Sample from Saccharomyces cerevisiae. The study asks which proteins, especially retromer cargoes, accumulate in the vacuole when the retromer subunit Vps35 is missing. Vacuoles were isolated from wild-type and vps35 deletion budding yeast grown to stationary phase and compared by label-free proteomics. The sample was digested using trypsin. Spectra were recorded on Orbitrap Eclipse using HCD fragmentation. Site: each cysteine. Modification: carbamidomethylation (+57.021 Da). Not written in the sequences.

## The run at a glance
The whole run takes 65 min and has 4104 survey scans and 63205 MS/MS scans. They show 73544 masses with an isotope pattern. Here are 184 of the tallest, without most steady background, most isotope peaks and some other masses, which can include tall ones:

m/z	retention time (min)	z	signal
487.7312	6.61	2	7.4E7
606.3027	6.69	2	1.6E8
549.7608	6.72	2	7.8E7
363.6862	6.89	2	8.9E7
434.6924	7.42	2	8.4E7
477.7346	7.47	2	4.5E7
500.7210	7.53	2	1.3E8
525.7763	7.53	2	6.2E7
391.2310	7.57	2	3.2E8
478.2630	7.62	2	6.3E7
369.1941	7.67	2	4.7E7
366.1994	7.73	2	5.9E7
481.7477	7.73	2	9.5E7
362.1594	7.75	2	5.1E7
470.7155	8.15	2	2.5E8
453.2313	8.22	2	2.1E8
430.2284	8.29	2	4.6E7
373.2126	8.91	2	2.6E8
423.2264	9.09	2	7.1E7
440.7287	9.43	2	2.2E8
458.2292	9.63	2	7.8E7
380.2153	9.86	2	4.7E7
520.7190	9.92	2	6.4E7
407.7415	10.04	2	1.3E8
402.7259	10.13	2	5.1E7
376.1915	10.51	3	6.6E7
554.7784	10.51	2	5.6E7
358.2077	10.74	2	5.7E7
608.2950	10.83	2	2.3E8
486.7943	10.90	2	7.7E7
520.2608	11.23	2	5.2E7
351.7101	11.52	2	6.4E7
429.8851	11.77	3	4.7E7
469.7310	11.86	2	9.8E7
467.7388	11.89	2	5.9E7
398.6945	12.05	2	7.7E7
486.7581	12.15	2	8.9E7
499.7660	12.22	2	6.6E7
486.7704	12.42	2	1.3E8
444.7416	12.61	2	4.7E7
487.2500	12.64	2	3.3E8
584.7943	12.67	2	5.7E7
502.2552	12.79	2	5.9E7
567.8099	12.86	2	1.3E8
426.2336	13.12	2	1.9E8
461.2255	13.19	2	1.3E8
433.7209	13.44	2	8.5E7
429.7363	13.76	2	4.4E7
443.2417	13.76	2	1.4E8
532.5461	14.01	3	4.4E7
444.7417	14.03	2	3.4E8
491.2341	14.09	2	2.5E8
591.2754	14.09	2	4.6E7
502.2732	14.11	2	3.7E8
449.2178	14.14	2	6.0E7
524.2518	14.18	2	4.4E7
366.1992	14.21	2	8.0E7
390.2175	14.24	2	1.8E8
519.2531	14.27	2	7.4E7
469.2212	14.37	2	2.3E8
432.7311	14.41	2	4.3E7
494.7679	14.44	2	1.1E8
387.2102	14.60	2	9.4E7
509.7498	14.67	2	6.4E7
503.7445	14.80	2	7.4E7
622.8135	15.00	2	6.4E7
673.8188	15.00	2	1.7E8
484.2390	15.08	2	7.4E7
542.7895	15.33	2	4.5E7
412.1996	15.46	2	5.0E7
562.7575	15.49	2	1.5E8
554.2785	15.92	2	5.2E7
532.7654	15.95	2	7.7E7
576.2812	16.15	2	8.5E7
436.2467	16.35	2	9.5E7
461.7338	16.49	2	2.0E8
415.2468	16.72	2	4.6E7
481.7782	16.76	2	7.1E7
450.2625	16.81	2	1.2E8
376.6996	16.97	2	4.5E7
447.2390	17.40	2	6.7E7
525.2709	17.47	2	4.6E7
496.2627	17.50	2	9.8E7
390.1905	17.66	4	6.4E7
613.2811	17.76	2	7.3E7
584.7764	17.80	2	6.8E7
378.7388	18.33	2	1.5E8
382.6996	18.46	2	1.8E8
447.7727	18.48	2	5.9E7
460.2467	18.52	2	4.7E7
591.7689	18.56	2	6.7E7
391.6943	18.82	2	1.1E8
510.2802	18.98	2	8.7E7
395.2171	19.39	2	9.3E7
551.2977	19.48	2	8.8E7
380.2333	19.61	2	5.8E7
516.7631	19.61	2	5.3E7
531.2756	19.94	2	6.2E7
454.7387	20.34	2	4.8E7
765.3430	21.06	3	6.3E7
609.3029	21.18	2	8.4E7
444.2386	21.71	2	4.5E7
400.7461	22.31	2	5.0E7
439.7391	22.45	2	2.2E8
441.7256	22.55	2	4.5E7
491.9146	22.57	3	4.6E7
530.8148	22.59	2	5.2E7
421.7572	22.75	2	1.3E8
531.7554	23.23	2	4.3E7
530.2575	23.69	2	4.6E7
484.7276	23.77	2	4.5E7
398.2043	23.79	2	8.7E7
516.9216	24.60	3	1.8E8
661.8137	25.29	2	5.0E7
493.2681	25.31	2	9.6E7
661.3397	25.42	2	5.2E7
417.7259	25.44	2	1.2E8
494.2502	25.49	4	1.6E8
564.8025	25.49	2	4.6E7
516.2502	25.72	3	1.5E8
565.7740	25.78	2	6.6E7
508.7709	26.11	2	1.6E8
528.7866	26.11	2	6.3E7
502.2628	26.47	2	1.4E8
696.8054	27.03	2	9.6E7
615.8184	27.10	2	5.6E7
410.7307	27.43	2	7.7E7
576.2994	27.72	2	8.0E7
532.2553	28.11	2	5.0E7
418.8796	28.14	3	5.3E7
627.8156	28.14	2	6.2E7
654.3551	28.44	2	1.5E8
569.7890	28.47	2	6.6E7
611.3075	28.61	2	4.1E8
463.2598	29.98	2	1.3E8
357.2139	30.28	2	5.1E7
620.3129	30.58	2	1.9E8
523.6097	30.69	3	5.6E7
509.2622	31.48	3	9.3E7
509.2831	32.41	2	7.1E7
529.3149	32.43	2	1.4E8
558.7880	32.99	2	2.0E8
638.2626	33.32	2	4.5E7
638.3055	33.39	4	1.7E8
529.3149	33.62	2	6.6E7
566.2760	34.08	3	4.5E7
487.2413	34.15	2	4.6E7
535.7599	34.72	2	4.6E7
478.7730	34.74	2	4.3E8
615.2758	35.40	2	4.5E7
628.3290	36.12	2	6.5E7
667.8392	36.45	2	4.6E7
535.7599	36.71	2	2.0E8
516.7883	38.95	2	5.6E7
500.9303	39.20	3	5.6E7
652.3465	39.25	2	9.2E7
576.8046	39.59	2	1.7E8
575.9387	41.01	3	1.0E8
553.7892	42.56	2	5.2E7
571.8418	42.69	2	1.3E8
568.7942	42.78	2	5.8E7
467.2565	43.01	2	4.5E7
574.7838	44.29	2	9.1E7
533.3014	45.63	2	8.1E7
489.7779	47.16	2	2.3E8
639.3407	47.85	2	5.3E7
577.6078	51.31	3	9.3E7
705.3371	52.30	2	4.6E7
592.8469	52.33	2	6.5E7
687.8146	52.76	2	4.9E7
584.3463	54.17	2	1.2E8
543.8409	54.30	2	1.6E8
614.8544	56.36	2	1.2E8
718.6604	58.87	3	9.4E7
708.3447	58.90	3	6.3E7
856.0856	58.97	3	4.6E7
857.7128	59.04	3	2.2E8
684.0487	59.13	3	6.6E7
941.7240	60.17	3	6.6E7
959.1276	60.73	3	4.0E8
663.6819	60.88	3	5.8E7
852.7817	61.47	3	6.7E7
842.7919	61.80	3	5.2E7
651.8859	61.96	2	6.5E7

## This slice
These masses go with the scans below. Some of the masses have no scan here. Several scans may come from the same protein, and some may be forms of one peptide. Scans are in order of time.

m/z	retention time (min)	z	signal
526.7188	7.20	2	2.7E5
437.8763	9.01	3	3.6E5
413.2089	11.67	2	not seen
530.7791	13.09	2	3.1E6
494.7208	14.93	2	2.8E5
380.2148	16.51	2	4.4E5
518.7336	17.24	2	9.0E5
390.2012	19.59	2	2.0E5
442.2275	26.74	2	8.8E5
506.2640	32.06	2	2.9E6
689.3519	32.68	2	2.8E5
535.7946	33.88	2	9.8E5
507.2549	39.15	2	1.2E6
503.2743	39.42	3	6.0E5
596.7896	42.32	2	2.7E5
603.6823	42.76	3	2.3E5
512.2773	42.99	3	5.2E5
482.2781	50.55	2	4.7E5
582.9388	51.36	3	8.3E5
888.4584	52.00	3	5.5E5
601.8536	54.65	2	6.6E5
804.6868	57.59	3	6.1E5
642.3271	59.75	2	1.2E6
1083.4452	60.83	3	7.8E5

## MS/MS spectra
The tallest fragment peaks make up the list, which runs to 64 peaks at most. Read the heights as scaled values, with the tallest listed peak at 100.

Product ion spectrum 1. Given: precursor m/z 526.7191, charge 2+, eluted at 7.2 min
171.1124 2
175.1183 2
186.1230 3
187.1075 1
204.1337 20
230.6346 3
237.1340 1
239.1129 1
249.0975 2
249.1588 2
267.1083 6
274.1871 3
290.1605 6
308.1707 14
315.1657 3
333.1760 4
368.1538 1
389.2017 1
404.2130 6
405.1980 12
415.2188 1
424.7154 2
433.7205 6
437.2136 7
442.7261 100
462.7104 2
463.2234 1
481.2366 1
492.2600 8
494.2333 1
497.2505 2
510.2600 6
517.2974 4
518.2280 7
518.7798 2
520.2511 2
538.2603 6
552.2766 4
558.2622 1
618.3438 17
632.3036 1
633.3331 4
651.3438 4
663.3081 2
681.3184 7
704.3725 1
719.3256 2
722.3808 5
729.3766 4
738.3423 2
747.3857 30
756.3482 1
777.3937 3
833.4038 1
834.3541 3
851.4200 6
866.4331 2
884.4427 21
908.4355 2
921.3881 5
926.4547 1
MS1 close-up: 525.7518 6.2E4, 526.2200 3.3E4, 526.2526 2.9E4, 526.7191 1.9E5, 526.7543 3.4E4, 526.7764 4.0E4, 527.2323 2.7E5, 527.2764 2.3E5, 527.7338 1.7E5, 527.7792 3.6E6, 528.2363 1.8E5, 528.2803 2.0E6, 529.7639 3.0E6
Call: MSDSNEDVR - 90%
Protein: TATA-binding protein-associated factor MOT1 (MOT1, P32333)
Labelled peaks:
* 175.12 = y1
* 274.19 = y2
* 632.30 = y5
* 719.33 = y6
* 834.35 = y7
* 921.39 = y8

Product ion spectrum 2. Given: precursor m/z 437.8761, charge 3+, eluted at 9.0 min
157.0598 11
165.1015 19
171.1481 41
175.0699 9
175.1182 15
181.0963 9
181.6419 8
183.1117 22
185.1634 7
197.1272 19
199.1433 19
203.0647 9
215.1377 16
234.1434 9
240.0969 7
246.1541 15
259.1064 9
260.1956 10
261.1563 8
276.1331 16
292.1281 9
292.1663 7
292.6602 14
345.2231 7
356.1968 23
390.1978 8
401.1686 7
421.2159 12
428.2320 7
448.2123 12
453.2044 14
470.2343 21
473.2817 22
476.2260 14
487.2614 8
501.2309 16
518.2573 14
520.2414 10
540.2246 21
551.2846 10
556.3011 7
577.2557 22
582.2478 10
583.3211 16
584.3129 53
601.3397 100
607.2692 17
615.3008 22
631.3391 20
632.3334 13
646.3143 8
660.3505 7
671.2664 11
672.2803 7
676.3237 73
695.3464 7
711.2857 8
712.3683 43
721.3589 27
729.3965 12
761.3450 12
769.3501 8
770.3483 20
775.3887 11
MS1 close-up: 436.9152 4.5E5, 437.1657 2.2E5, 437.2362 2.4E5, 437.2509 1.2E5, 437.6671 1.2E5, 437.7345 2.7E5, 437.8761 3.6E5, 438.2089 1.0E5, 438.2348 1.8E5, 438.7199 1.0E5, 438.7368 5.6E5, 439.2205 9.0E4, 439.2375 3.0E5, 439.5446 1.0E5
Call: QVQDEELGHEK - 90%
Protein: Transcription initiation factor TFIID subunit 2 (TAF2, P23255)
Labelled peaks:
* 292.17 = y5²⁺
* 356.20 = b3
* 421.22 = y7²⁺
* 453.20 = b4-H2O
* 470.23 = y4
* 582.25 = b5-H2O
* 583.32 = y5
* 695.35 = y6-NH3
* 712.37 = y6

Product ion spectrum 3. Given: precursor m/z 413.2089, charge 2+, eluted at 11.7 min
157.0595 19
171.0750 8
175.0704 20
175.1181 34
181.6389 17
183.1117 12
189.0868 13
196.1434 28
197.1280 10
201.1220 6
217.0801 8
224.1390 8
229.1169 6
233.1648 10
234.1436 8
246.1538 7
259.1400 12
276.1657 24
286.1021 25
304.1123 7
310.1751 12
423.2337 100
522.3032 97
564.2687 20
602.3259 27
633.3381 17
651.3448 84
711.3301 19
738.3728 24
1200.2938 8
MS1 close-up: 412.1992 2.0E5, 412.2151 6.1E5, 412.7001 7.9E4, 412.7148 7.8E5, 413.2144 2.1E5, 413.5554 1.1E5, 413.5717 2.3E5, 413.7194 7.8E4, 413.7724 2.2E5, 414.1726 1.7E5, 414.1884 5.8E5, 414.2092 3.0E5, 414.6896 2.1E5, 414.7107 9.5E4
Call: SSEVFTR - 99%
Protein: TATA-binding protein-associated factor MOT1 (MOT1, P32333)
Labelled peaks:
* 157.06 = b2-H2O
* 175.07 = b2
* 175.12 = y1
* 189.09 = SE-CO internal
* 201.12 = EV-CO internal
* 217.08 = SE internal
* 229.12 = EV internal
* 259.14 = y2-NH3
* 276.17 = y2
* 286.10 = b3-H2O
* 304.11 = b3
* 423.23 = y3
* 522.30 = y4
* 633.34 = y5-H2O
* 651.34 = y5
* 738.37 = y6

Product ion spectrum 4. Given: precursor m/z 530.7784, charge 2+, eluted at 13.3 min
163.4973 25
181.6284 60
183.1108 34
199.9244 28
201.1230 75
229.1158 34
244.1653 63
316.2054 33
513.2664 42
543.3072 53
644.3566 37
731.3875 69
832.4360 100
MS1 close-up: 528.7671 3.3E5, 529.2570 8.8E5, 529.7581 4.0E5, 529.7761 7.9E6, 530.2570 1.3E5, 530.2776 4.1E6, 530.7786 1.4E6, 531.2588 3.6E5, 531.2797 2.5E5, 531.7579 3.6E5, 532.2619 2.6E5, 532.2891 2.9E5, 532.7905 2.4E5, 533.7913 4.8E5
Call: EVTSTVEAPK - 99%
Protein: Transcription initiation factor TFIID subunit 2 (TAF2, P23255)
Labelled peaks:
* 201.12 = a2
* 229.12 = b2
* 244.17 = y2
* 543.31 = y5
* 644.36 = y6
* 731.39 = y7
* 832.44 = y8

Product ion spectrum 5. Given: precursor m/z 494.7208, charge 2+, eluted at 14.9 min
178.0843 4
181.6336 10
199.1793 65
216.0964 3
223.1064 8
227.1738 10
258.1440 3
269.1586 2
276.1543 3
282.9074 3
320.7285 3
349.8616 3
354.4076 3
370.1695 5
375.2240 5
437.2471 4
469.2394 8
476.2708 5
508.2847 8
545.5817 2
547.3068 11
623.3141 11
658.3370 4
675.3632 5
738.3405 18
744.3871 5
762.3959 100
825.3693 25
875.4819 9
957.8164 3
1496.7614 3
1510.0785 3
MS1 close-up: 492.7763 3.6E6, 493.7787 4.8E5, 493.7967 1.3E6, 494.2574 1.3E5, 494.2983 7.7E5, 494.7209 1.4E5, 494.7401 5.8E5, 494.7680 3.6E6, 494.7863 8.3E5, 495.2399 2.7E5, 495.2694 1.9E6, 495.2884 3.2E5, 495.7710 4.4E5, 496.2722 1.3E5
Call: YSDDAYVR - 99%
Protein: Transcription initiation factor TFIID subunit 2 (TAF2, P23255)
Labelled peaks:
* 223.11 = a2
* 437.25 = y3
* 508.28 = y4
* 623.31 = y5
* 738.34 = y6
* 825.37 = y7

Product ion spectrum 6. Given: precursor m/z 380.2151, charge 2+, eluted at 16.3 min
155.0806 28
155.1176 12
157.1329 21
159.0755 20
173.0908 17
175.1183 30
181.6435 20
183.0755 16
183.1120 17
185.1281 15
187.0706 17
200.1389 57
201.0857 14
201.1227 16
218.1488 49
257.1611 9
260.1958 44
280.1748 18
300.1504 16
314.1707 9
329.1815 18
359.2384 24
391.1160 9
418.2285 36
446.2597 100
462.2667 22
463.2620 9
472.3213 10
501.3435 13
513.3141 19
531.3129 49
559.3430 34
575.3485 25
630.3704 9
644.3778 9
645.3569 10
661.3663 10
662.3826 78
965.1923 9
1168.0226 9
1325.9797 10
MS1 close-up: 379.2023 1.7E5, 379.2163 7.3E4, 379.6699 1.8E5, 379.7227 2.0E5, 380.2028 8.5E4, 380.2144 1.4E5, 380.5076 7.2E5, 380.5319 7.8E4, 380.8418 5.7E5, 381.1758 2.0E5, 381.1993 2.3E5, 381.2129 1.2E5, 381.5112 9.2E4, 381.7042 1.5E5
Call: EALGELK - 90%
Protein: TATA-binding protein-associated factor MOT1 (MOT1, P32333)
Labelled peaks:
* 173.09 = a2
* 183.08 = b2-H2O
* 201.09 = b2
* 260.20 = y2
* 280.17 = y5²⁺
* 314.17 = b3
* 446.26 = y4
* 559.34 = y5

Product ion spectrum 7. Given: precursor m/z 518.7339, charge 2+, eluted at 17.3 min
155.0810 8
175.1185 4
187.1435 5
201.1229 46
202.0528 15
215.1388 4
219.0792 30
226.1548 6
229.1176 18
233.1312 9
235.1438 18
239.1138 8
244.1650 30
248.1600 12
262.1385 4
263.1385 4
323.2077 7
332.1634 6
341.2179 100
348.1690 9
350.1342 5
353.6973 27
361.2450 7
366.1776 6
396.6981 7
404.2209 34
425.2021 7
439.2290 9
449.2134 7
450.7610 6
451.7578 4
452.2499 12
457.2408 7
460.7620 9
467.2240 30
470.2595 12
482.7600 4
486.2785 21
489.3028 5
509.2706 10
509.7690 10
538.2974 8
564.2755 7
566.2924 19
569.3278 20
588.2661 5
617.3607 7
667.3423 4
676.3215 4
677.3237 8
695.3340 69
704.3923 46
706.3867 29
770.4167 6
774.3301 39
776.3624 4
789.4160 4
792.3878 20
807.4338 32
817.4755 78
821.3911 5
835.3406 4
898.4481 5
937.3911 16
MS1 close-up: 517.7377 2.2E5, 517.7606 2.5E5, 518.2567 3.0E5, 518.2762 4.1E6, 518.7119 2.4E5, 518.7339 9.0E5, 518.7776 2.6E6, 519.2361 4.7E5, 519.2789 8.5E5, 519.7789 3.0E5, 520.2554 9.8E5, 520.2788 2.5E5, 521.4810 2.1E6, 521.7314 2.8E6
Call: VYGEYYDK - 90%
Protein: TATA-binding protein-associated factor MOT1 (MOT1, P32333)
Labelled peaks:
* 235.14 = a2
* 262.14 = y2
* 263.14 = b2
* 425.20 = y3
* 588.27 = y4
* 774.33 = y6
* 937.39 = y7
Probable co-eluting peptide: DLTHVEPPK, 2+, precursor 518.28. Ions: b2 229.12, y2 244.17, y3 341.22, b4 467.22, y4 470.26, b5 566.29, y5 569.33, b6 695.33, y6 706.39, b7 792.39, y7 807.43

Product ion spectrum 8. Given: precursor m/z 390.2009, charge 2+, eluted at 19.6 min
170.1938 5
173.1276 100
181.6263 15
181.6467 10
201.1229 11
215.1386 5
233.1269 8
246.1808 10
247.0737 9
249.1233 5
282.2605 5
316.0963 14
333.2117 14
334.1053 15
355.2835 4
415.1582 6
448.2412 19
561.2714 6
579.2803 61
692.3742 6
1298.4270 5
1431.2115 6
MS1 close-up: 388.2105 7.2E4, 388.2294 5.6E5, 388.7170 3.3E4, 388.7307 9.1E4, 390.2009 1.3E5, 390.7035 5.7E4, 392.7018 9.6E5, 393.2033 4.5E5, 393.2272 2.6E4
Call: SLMDSVK - 99%
Protein: TATA-binding protein-associated factor MOT1 (MOT1, P32333)
Labelled peaks:
* 173.13 = a2
* 201.12 = b2
* 246.18 = y2
* 247.07 = MD internal
* 316.10 = MDS-H2O internal
* 333.21 = y3
* 334.11 = MDS internal
* 448.24 = y4
* 561.27 = y5-H2O
* 579.28 = y5
* 692.37 = y6

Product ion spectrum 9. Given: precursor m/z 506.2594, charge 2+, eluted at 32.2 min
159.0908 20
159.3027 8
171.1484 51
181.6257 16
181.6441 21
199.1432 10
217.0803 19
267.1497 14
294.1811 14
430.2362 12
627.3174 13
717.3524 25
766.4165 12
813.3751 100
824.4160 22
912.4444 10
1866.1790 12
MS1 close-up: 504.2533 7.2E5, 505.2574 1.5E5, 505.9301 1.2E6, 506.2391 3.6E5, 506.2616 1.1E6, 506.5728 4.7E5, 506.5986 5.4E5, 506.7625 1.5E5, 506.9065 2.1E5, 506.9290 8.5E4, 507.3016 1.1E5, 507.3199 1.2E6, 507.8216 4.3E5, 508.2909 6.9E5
Call: VVGEEGFFK - 99%
Protein: Transcription initiation factor TFIID subunit 2 (TAF2, P23255)
Labelled peaks:
* 171.15 = a2
* 199.14 = b2
* 294.18 = y2
* 627.32 = y5
* 813.38 = y7
* 912.44 = y8

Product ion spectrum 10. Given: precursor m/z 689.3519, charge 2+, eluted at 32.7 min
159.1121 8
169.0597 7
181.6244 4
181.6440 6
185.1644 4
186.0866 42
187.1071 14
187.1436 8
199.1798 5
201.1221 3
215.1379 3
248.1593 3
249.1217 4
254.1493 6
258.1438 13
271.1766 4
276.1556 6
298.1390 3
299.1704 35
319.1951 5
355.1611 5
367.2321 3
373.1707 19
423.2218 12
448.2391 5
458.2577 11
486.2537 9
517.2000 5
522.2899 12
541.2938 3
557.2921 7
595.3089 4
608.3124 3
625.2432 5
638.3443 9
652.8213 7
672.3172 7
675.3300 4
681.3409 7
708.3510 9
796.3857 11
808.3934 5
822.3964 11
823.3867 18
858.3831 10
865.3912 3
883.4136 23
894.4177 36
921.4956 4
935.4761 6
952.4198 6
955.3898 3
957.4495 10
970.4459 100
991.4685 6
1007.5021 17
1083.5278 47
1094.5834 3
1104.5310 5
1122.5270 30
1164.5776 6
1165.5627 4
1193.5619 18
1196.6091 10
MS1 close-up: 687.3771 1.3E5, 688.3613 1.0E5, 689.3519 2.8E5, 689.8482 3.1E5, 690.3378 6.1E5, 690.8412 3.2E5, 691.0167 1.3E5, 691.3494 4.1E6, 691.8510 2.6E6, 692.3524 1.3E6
Call: unknown

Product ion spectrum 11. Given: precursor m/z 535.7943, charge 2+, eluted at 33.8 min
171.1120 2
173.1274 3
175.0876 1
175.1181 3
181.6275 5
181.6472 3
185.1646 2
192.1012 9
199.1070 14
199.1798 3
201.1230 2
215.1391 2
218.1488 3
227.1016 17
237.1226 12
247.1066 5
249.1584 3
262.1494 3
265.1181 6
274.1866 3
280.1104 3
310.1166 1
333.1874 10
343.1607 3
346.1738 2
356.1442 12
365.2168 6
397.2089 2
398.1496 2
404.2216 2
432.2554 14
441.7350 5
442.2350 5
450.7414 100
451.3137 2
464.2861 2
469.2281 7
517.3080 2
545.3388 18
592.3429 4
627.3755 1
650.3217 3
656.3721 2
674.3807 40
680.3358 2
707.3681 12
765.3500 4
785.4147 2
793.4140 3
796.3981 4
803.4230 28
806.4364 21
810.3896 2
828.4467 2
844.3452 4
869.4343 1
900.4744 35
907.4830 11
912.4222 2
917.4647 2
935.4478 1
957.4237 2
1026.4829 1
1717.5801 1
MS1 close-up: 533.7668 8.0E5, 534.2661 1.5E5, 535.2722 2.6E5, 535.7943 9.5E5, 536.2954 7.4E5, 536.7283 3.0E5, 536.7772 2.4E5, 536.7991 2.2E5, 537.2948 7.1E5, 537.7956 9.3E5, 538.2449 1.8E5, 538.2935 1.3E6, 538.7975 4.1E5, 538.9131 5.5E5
Call: GLPEELVASR - 99%
Protein: TATA-binding protein-associated factor MOT1 (MOT1, P32333)
Labelled peaks:
* 171.11 = b2
* 175.12 = y1
* 199.11 = PE-CO internal
* 227.10 = PE internal
* 262.15 = y2
* 333.19 = y3
* 356.14 = PEE internal
* 397.21 = b4
* 432.26 = y4
* 441.74 = y8-H2O²⁺
* 450.74 = y8²⁺
* 469.23 = LPEE internal
* 545.34 = y5
* 656.37 = y6-H2O
* 674.38 = y6
* 785.41 = y7-H2O
* 803.42 = y7
* 900.47 = y8

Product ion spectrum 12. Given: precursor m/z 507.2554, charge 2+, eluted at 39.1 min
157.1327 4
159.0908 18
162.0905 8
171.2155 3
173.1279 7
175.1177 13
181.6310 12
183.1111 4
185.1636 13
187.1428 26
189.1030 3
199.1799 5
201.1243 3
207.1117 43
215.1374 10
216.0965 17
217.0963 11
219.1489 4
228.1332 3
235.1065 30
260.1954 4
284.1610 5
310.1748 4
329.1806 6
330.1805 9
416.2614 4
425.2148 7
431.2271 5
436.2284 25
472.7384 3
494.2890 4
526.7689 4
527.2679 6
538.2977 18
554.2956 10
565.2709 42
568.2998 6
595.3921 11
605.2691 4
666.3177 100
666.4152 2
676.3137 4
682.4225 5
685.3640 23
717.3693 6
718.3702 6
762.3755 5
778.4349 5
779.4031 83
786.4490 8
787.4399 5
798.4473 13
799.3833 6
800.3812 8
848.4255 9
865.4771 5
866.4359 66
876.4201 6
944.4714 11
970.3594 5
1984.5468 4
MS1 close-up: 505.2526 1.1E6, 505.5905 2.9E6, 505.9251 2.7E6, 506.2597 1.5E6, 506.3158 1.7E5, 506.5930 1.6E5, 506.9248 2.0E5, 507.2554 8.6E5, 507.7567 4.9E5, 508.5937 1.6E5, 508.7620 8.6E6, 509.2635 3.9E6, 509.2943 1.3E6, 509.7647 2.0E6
Call: FSLTEFNR - 99%
Protein: Transcription initiation factor TFIID subunit 2 (TAF2, P23255)
Labelled peaks:
* 173.13 = SL-CO internal
* 175.12 = y1
* 183.11 = SL-H2O internal
* 187.14 = LT-CO internal
* 201.12 = SL internal
* 207.11 = a2
* 215.14 = LT internal
* 217.10 = b2-H2O
* 235.11 = b2
* 330.18 = b3-H2O
* 431.23 = b4-H2O
* 436.23 = y3
* 565.27 = y4
* 666.32 = y5
* 762.38 = y6-NH3
* 779.40 = y6
* 848.43 = y7-H2O
* 866.44 = y7
Probable co-eluting peptide: TNLFLSYR, 2+, precursor 507.27. Ions: b2 216.10, b3 329.18, y3 425.21, y4 538.30, y5 685.36, y6 798.45

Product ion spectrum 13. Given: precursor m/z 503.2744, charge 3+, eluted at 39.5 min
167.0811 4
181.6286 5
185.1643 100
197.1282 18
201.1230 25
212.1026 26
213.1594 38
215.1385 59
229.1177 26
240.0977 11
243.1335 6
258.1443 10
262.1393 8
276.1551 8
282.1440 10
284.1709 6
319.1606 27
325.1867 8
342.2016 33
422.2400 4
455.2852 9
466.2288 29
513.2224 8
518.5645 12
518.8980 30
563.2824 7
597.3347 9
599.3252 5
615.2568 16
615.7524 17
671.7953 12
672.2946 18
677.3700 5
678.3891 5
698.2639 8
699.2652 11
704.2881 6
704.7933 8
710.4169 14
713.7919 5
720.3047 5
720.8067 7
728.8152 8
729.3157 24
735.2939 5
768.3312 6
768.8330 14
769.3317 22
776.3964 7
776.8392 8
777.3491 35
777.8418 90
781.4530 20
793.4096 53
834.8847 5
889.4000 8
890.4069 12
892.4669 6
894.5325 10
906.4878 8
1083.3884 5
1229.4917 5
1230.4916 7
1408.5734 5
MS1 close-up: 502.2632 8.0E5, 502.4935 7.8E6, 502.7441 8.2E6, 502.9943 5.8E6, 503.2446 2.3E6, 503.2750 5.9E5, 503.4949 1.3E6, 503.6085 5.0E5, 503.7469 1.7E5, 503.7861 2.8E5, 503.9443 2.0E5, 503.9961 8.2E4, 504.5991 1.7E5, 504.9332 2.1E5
Call: EQEAGVLALEALHK - 90%
Protein: TATA-binding protein-associated factor MOT1 (MOT1, P32333)
Labelled peaks:
* 240.10 = b2-H2O
* 284.17 = y2
* 597.33 = y5
* 710.42 = y6
* 781.45 = y7
* 894.53 = y8

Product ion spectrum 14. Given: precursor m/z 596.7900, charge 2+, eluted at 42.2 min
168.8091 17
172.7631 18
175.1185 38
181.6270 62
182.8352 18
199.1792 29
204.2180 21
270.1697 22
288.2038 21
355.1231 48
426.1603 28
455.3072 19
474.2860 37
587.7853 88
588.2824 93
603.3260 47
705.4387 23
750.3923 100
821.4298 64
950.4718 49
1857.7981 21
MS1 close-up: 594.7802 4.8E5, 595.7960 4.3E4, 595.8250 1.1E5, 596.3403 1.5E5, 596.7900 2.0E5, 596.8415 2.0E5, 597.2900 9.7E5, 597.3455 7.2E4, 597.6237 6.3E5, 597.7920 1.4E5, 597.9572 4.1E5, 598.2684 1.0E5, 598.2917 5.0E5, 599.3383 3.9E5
Call: QNEAFEWIR - 99%
Protein: Transcription initiation factor TFIID subunit 2 (TAF2, P23255)
Labelled peaks:
* 175.12 = y1
* 288.20 = y2
* 355.12 = b3-NH3
* 426.16 = b4-NH3
* 474.29 = y3
* 587.79 = prec-H2O²⁺
* 588.28 = prec-NH3²⁺
* 603.33 = y4
* 750.39 = y5
* 821.43 = y6
* 950.47 = y7

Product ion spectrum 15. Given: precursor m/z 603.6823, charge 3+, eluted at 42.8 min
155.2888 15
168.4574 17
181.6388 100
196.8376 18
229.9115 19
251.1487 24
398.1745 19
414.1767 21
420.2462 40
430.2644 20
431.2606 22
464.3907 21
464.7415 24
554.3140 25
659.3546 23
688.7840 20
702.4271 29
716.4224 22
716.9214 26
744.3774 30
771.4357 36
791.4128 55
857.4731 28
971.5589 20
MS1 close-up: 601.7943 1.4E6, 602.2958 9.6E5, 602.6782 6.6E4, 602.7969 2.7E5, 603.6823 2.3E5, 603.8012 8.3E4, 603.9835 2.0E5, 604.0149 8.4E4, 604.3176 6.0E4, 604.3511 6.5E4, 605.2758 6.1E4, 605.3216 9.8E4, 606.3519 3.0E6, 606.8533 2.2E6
Call: HLQPILHLLNTPVGEK - 90%
Protein: TATA-binding protein-associated factor MOT1 (MOT1, P32333)
Labelled peaks:
* 251.15 = b2
* 420.25 = b7²⁺
* 554.31 = y10²⁺
* 702.43 = b6
* 744.38 = y7
* 771.44 = y14-NH3²⁺
* 857.47 = y8

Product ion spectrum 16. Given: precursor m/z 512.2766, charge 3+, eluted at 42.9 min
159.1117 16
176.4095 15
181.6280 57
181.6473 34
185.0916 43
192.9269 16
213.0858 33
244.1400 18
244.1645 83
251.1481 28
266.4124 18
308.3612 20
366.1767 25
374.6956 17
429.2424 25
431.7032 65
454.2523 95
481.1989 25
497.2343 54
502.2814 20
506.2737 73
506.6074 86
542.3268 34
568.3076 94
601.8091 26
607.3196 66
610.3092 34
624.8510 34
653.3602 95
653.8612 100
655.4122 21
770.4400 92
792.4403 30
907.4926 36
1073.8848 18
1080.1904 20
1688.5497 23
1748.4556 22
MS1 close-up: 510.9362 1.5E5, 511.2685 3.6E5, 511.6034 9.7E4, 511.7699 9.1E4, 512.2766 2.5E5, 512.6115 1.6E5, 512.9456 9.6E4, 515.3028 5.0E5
Call: QTGLDLHDIINAPK - 99%
Protein: TATA-binding protein-associated factor MOT1 (MOT1, P32333)
Labelled peaks:
* 213.09 = b2-NH3
* 244.16 = y2
* 251.15 = LH internal
* 366.18 = DLH internal
* 429.24 = y4
* 431.70 = b8-H2O²⁺
* 454.25 = y8²⁺
* 497.23 = b5-H2O
* 502.28 = y9-NH3²⁺
* 506.27 = prec-H2O³⁺
* 506.61 = prec-NH3³⁺
* 542.33 = y5
* 568.31 = y10²⁺
* 601.81 = b11-H2O²⁺
* 624.85 = y11²⁺
* 653.36 = y12²⁺
* 653.86 = y12²⁺+i
* 655.41 = y6
* 770.44 = y7
* 907.49 = y8

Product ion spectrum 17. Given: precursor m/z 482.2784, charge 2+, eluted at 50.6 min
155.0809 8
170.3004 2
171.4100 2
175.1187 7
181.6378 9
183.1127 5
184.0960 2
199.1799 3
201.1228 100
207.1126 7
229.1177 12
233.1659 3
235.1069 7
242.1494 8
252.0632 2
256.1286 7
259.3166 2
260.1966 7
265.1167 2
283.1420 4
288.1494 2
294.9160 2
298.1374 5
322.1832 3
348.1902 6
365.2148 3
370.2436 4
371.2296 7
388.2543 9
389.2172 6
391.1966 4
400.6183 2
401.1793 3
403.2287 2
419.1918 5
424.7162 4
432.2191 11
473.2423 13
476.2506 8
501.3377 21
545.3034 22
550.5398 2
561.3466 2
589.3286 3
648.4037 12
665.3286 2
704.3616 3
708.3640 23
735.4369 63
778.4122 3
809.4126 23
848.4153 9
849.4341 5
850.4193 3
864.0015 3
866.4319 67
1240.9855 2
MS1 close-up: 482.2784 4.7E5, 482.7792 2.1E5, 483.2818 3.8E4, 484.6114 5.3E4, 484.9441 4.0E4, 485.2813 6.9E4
Call: DLSFIQLK - 99%
Protein: Transcription initiation factor TFIID subunit 2 (TAF2, P23255)
Labelled peaks:
* 201.12 = a2
* 207.11 = SF-CO internal
* 229.12 = b2
* 235.11 = SF internal
* 242.15 = IQ internal
* 260.20 = y2
* 298.14 = b3-H2O
* 348.19 = LSF internal
* 370.24 = y3-H2O
* 371.23 = y3-NH3
* 388.25 = y3
* 389.22 = FIQ internal
* 476.25 = SFIQ internal
* 501.34 = y4
* 648.40 = y5
* 704.36 = b6
* 735.44 = y6

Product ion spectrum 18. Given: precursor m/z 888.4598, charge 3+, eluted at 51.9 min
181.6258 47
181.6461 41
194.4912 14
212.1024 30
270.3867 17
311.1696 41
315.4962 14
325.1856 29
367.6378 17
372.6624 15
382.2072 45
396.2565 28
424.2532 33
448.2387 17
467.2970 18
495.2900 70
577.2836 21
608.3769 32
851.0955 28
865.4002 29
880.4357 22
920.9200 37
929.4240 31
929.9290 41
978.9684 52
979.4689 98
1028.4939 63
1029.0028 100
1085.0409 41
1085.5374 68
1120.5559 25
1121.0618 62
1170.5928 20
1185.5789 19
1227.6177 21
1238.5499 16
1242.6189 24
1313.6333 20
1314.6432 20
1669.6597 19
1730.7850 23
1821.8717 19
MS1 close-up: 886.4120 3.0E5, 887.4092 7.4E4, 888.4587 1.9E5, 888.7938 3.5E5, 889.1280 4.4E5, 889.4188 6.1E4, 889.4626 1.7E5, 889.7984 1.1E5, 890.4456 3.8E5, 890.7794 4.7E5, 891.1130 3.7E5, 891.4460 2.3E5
Call: LPNVAIVVQGETEAGPHAFGVETAEK - 99%
Protein: TATA-binding protein-associated factor MOT1 (MOT1, P32333)
Labelled peaks:
* 311.17 = PNV internal
* 325.19 = b3
* 382.21 = PNVA internal
* 396.26 = a4
* 424.25 = b4
* 448.24 = y4
* 467.30 = a5
* 495.29 = b5
* 577.28 = y5
* 608.38 = b6
* 865.40 = y17²⁺
* 880.44 = y8
* 920.92 = y18-NH3²⁺
* 929.42 = y18²⁺
* 929.93 = y18²⁺+i
* 978.97 = y19²⁺
* 979.47 = y19²⁺+i
* 1028.49 = y20²⁺
* 1029.00 = y20²⁺+i
* 1085.04 = y21²⁺
* 1085.54 = y21²⁺+i
* 1120.56 = y22²⁺
* 1121.06 = y22²⁺+i
* 1185.58 = y11
* 1242.62 = y12
* 1313.63 = y13
* 1314.64 = y13+i

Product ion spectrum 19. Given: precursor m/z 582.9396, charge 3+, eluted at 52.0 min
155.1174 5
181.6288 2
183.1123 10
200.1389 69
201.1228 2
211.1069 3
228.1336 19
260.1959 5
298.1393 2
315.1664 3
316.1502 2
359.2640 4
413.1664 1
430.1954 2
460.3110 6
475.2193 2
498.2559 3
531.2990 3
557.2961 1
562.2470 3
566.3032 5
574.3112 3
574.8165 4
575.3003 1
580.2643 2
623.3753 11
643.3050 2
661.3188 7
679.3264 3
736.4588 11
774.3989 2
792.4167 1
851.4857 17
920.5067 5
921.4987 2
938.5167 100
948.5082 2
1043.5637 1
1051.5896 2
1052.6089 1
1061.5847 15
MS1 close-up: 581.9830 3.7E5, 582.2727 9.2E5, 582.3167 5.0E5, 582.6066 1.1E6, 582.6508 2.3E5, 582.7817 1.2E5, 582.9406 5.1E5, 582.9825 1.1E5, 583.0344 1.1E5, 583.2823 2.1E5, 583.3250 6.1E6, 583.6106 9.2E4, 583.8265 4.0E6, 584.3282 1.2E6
Call: none found

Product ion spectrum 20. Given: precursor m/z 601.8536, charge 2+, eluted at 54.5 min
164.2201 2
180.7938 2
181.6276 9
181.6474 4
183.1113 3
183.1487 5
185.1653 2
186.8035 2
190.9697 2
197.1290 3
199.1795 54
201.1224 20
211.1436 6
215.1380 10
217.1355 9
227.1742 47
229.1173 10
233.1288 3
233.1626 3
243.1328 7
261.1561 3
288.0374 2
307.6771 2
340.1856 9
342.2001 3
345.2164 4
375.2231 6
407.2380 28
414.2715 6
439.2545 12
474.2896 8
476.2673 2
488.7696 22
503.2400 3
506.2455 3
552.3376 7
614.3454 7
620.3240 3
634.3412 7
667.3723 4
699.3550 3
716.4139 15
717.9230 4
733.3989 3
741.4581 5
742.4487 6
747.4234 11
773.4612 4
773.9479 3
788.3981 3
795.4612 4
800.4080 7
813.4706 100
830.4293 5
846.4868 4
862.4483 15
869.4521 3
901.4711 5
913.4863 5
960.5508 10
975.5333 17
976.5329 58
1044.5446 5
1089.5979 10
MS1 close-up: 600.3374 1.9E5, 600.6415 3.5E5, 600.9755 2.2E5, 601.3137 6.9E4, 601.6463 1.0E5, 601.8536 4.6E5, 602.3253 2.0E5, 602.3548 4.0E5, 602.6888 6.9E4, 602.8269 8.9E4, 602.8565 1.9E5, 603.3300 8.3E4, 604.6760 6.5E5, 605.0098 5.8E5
Call: LLYPLEVIDK - 99%
Protein: Transcription initiation factor TFIID subunit 2 (TAF2, P23255)
Labelled peaks:
* 183.15 = PL-CO internal
* 199.18 = a2
* 201.12 = EV-CO internal
* 211.14 = PL internal
* 215.14 = LE-CO internal
* 227.17 = b2
* 229.12 = EV internal
* 243.13 = LE internal
* 340.19 = PLE internal
* 342.20 = LEV internal
* 375.22 = y3
* 407.24 = y7²⁺
* 439.25 = PLEV internal
* 474.29 = y4
* 488.77 = y8²⁺
* 552.34 = PLEVI internal
* 716.41 = y6
* 795.46 = y7-H2O
* 813.47 = y7
* 976.53 = y8

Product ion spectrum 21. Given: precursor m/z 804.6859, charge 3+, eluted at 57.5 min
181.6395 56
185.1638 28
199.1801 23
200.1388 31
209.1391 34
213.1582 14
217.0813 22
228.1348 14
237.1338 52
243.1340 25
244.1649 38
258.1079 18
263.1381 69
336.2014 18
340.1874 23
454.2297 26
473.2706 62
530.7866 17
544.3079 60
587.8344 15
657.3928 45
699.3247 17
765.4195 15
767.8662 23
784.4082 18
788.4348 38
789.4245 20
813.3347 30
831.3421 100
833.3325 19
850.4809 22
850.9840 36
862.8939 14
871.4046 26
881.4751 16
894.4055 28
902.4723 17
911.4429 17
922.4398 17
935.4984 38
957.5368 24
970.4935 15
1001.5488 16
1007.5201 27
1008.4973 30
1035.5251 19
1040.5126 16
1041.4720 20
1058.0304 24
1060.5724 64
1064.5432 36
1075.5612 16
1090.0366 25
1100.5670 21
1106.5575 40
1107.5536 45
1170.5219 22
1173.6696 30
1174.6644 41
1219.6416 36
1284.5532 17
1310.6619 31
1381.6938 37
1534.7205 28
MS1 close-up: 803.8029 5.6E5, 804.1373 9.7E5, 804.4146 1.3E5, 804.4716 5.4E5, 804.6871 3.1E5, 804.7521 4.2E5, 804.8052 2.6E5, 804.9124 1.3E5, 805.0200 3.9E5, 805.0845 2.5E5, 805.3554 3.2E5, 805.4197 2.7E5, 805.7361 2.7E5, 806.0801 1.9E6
Call: CGFHETVPLENLSQEYCSEI - 90%
Protein: Probable thioesterase YBR096W (YBR096W, P38256)
Labelled peaks:
* 243.13 = y2-H2O
* 699.32 = b12²⁺
* 813.33 = b7-H2O
* 831.34 = b7
* 862.89 = b15-NH3²⁺
* 871.40 = b15²⁺
* 1041.47 = b9
* 1170.52 = b10
* 1284.55 = b11

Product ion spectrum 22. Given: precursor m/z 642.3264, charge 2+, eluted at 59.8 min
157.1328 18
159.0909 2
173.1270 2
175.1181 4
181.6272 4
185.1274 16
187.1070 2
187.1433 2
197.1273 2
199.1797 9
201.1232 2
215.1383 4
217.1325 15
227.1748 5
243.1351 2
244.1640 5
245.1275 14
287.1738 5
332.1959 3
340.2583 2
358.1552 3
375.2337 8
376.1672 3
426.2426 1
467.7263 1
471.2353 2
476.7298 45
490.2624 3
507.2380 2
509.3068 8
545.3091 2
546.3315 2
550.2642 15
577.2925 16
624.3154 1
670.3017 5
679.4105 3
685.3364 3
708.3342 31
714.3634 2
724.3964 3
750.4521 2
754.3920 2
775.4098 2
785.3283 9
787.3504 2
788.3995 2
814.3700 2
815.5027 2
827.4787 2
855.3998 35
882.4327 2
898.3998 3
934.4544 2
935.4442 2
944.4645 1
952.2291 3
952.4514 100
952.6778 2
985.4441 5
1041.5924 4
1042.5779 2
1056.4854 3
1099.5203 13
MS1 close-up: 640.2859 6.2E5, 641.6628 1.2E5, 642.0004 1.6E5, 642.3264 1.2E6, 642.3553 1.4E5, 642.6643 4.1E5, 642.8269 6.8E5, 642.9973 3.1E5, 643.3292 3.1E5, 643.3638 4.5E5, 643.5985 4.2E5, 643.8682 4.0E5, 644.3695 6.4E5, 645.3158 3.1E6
Call: ALFPFMSDSLR - 99%
Protein: TATA-binding protein-associated factor MOT1 (MOT1, P32333)
Labelled peaks:
* 157.13 = a2
* 173.13 = SL-CO internal
* 175.12 = y1
* 185.13 = b2
* 201.12 = SL internal
* 217.13 = FP-CO internal
* 245.13 = FP internal
* 332.20 = b3
* 375.23 = y3
* 376.17 = PFM internal
* 467.73 = y8-H2O²⁺
* 476.73 = y8²⁺
* 490.26 = y4
* 550.26 = y9²⁺
* 577.29 = y5
* 708.33 = y6
* 855.40 = y7
* 952.45 = y8
* 1099.52 = y9

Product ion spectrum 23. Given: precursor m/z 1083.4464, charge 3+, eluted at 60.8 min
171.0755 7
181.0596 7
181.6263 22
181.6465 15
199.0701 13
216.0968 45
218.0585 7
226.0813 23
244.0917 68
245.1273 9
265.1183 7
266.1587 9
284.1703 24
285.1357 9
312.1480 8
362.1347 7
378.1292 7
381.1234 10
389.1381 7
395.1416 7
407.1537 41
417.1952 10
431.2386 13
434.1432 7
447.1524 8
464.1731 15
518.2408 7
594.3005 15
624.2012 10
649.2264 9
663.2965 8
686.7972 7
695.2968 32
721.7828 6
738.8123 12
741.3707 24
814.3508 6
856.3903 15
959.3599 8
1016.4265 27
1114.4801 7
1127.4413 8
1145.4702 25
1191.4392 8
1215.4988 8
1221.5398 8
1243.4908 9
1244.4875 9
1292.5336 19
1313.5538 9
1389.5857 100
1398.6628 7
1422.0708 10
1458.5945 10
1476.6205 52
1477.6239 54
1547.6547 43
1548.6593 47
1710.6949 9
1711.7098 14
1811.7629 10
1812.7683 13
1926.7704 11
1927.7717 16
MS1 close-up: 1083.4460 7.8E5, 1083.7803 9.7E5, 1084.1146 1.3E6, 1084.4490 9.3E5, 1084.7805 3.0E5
Call: NEYGCFSYTSLDTYASPFECDFYFHK - 99%
Protein: Probable thioesterase YBR096W (YBR096W, P38256)
Labelled peaks:
* 216.10 = a2
* 218.06 = GC internal
* 226.08 = b2-H2O
* 244.09 = b2
* 245.13 = PF internal
* 265.12 = YT internal
* 266.16 = y2-H2O
* 284.17 = y2
* 285.14 = FH internal
* 381.12 = YGC internal
* 407.15 = b3
* 417.20 = TSLD internal
* 431.24 = y3
* 447.15 = b4-NH3
* 464.17 = b4
* 594.30 = y4
* 624.20 = b5
* 649.23 = PFECD internal
* 695.30 = y10²⁺
* 738.81 = y11²⁺
* 741.37 = y5
* 856.39 = y6
* 1016.43 = y7
* 1114.48 = y18²⁺
* 1145.47 = y8
* 1191.44 = b10-H2O
* 1292.53 = y9
* 1389.59 = y10
* 1458.59 = y11-H2O
* 1476.62 = y11
* 1477.62 = y11+i
* 1547.65 = y12
* 1548.66 = y12+i
* 1811.76 = y14
* 1812.77 = y14+i

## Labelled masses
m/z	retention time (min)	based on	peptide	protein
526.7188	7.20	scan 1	MSDSNEDVR	MOT1
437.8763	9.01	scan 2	QVQDEELGHEK	TAF2
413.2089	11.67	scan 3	SSEVFTR	MOT1
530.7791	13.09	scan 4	EVTSTVEAPK	TAF2
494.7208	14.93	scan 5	YSDDAYVR	TAF2
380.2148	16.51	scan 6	EALGELK	MOT1
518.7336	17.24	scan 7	VYGEYYDK	MOT1
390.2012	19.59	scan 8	SLMDSVK	MOT1
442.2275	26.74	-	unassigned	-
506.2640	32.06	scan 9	VVGEEGFFK	TAF2
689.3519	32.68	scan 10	unassigned	-
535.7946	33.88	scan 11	GLPEELVASR	MOT1
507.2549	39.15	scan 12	FSLTEFNR	TAF2
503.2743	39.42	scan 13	EQEAGVLALEALHK	MOT1
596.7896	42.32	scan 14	QNEAFEWIR	TAF2
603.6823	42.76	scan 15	HLQPILHLLNTPVGEK	MOT1
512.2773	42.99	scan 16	QTGLDLHDIINAPK	MOT1
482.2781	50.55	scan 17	DLSFIQLK	TAF2
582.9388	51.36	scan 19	unassigned	-
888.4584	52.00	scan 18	LPNVAIVVQGETEAGPHAFGVETAEK	MOT1
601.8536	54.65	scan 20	LLYPLEVIDK	TAF2
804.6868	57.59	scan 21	CGFHETVPLENLSQEYCSEI	YBR096W
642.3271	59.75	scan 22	ALFPFMSDSLR	MOT1
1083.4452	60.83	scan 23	NEYGCFSYTSLDTYASPFECDFYFHK	YBR096W

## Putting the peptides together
- Scans 1, 3, 6, 7, 8, 11, 13, 15, 16, 18 and 22: 11 peptides of TATA-binding protein-associated factor MOT1 (MOT1, P32333). These scans cover residues 635-650, 839-872, 938-944, 1096-1113, 1201-1209, 1234-1243, 1485-1498, 1597-1610 and 1839-1845 of its 1867 residues.
- Scans 2, 4, 5, 9, 12, 14, 17 and 20: 8 peptides of Transcription initiation factor TFIID subunit 2 (TAF2, P23255). These scans cover residues 500-509, 600-607, 701-720, 819-826, 836-844, 1008-1015 and 1306-1315 of its 1407 residues.
- Scans 21 and 23: 2 peptides of Probable thioesterase YBR096W (YBR096W, P38256). These scans cover residues 57-82 and 211-230 of its 230 residues.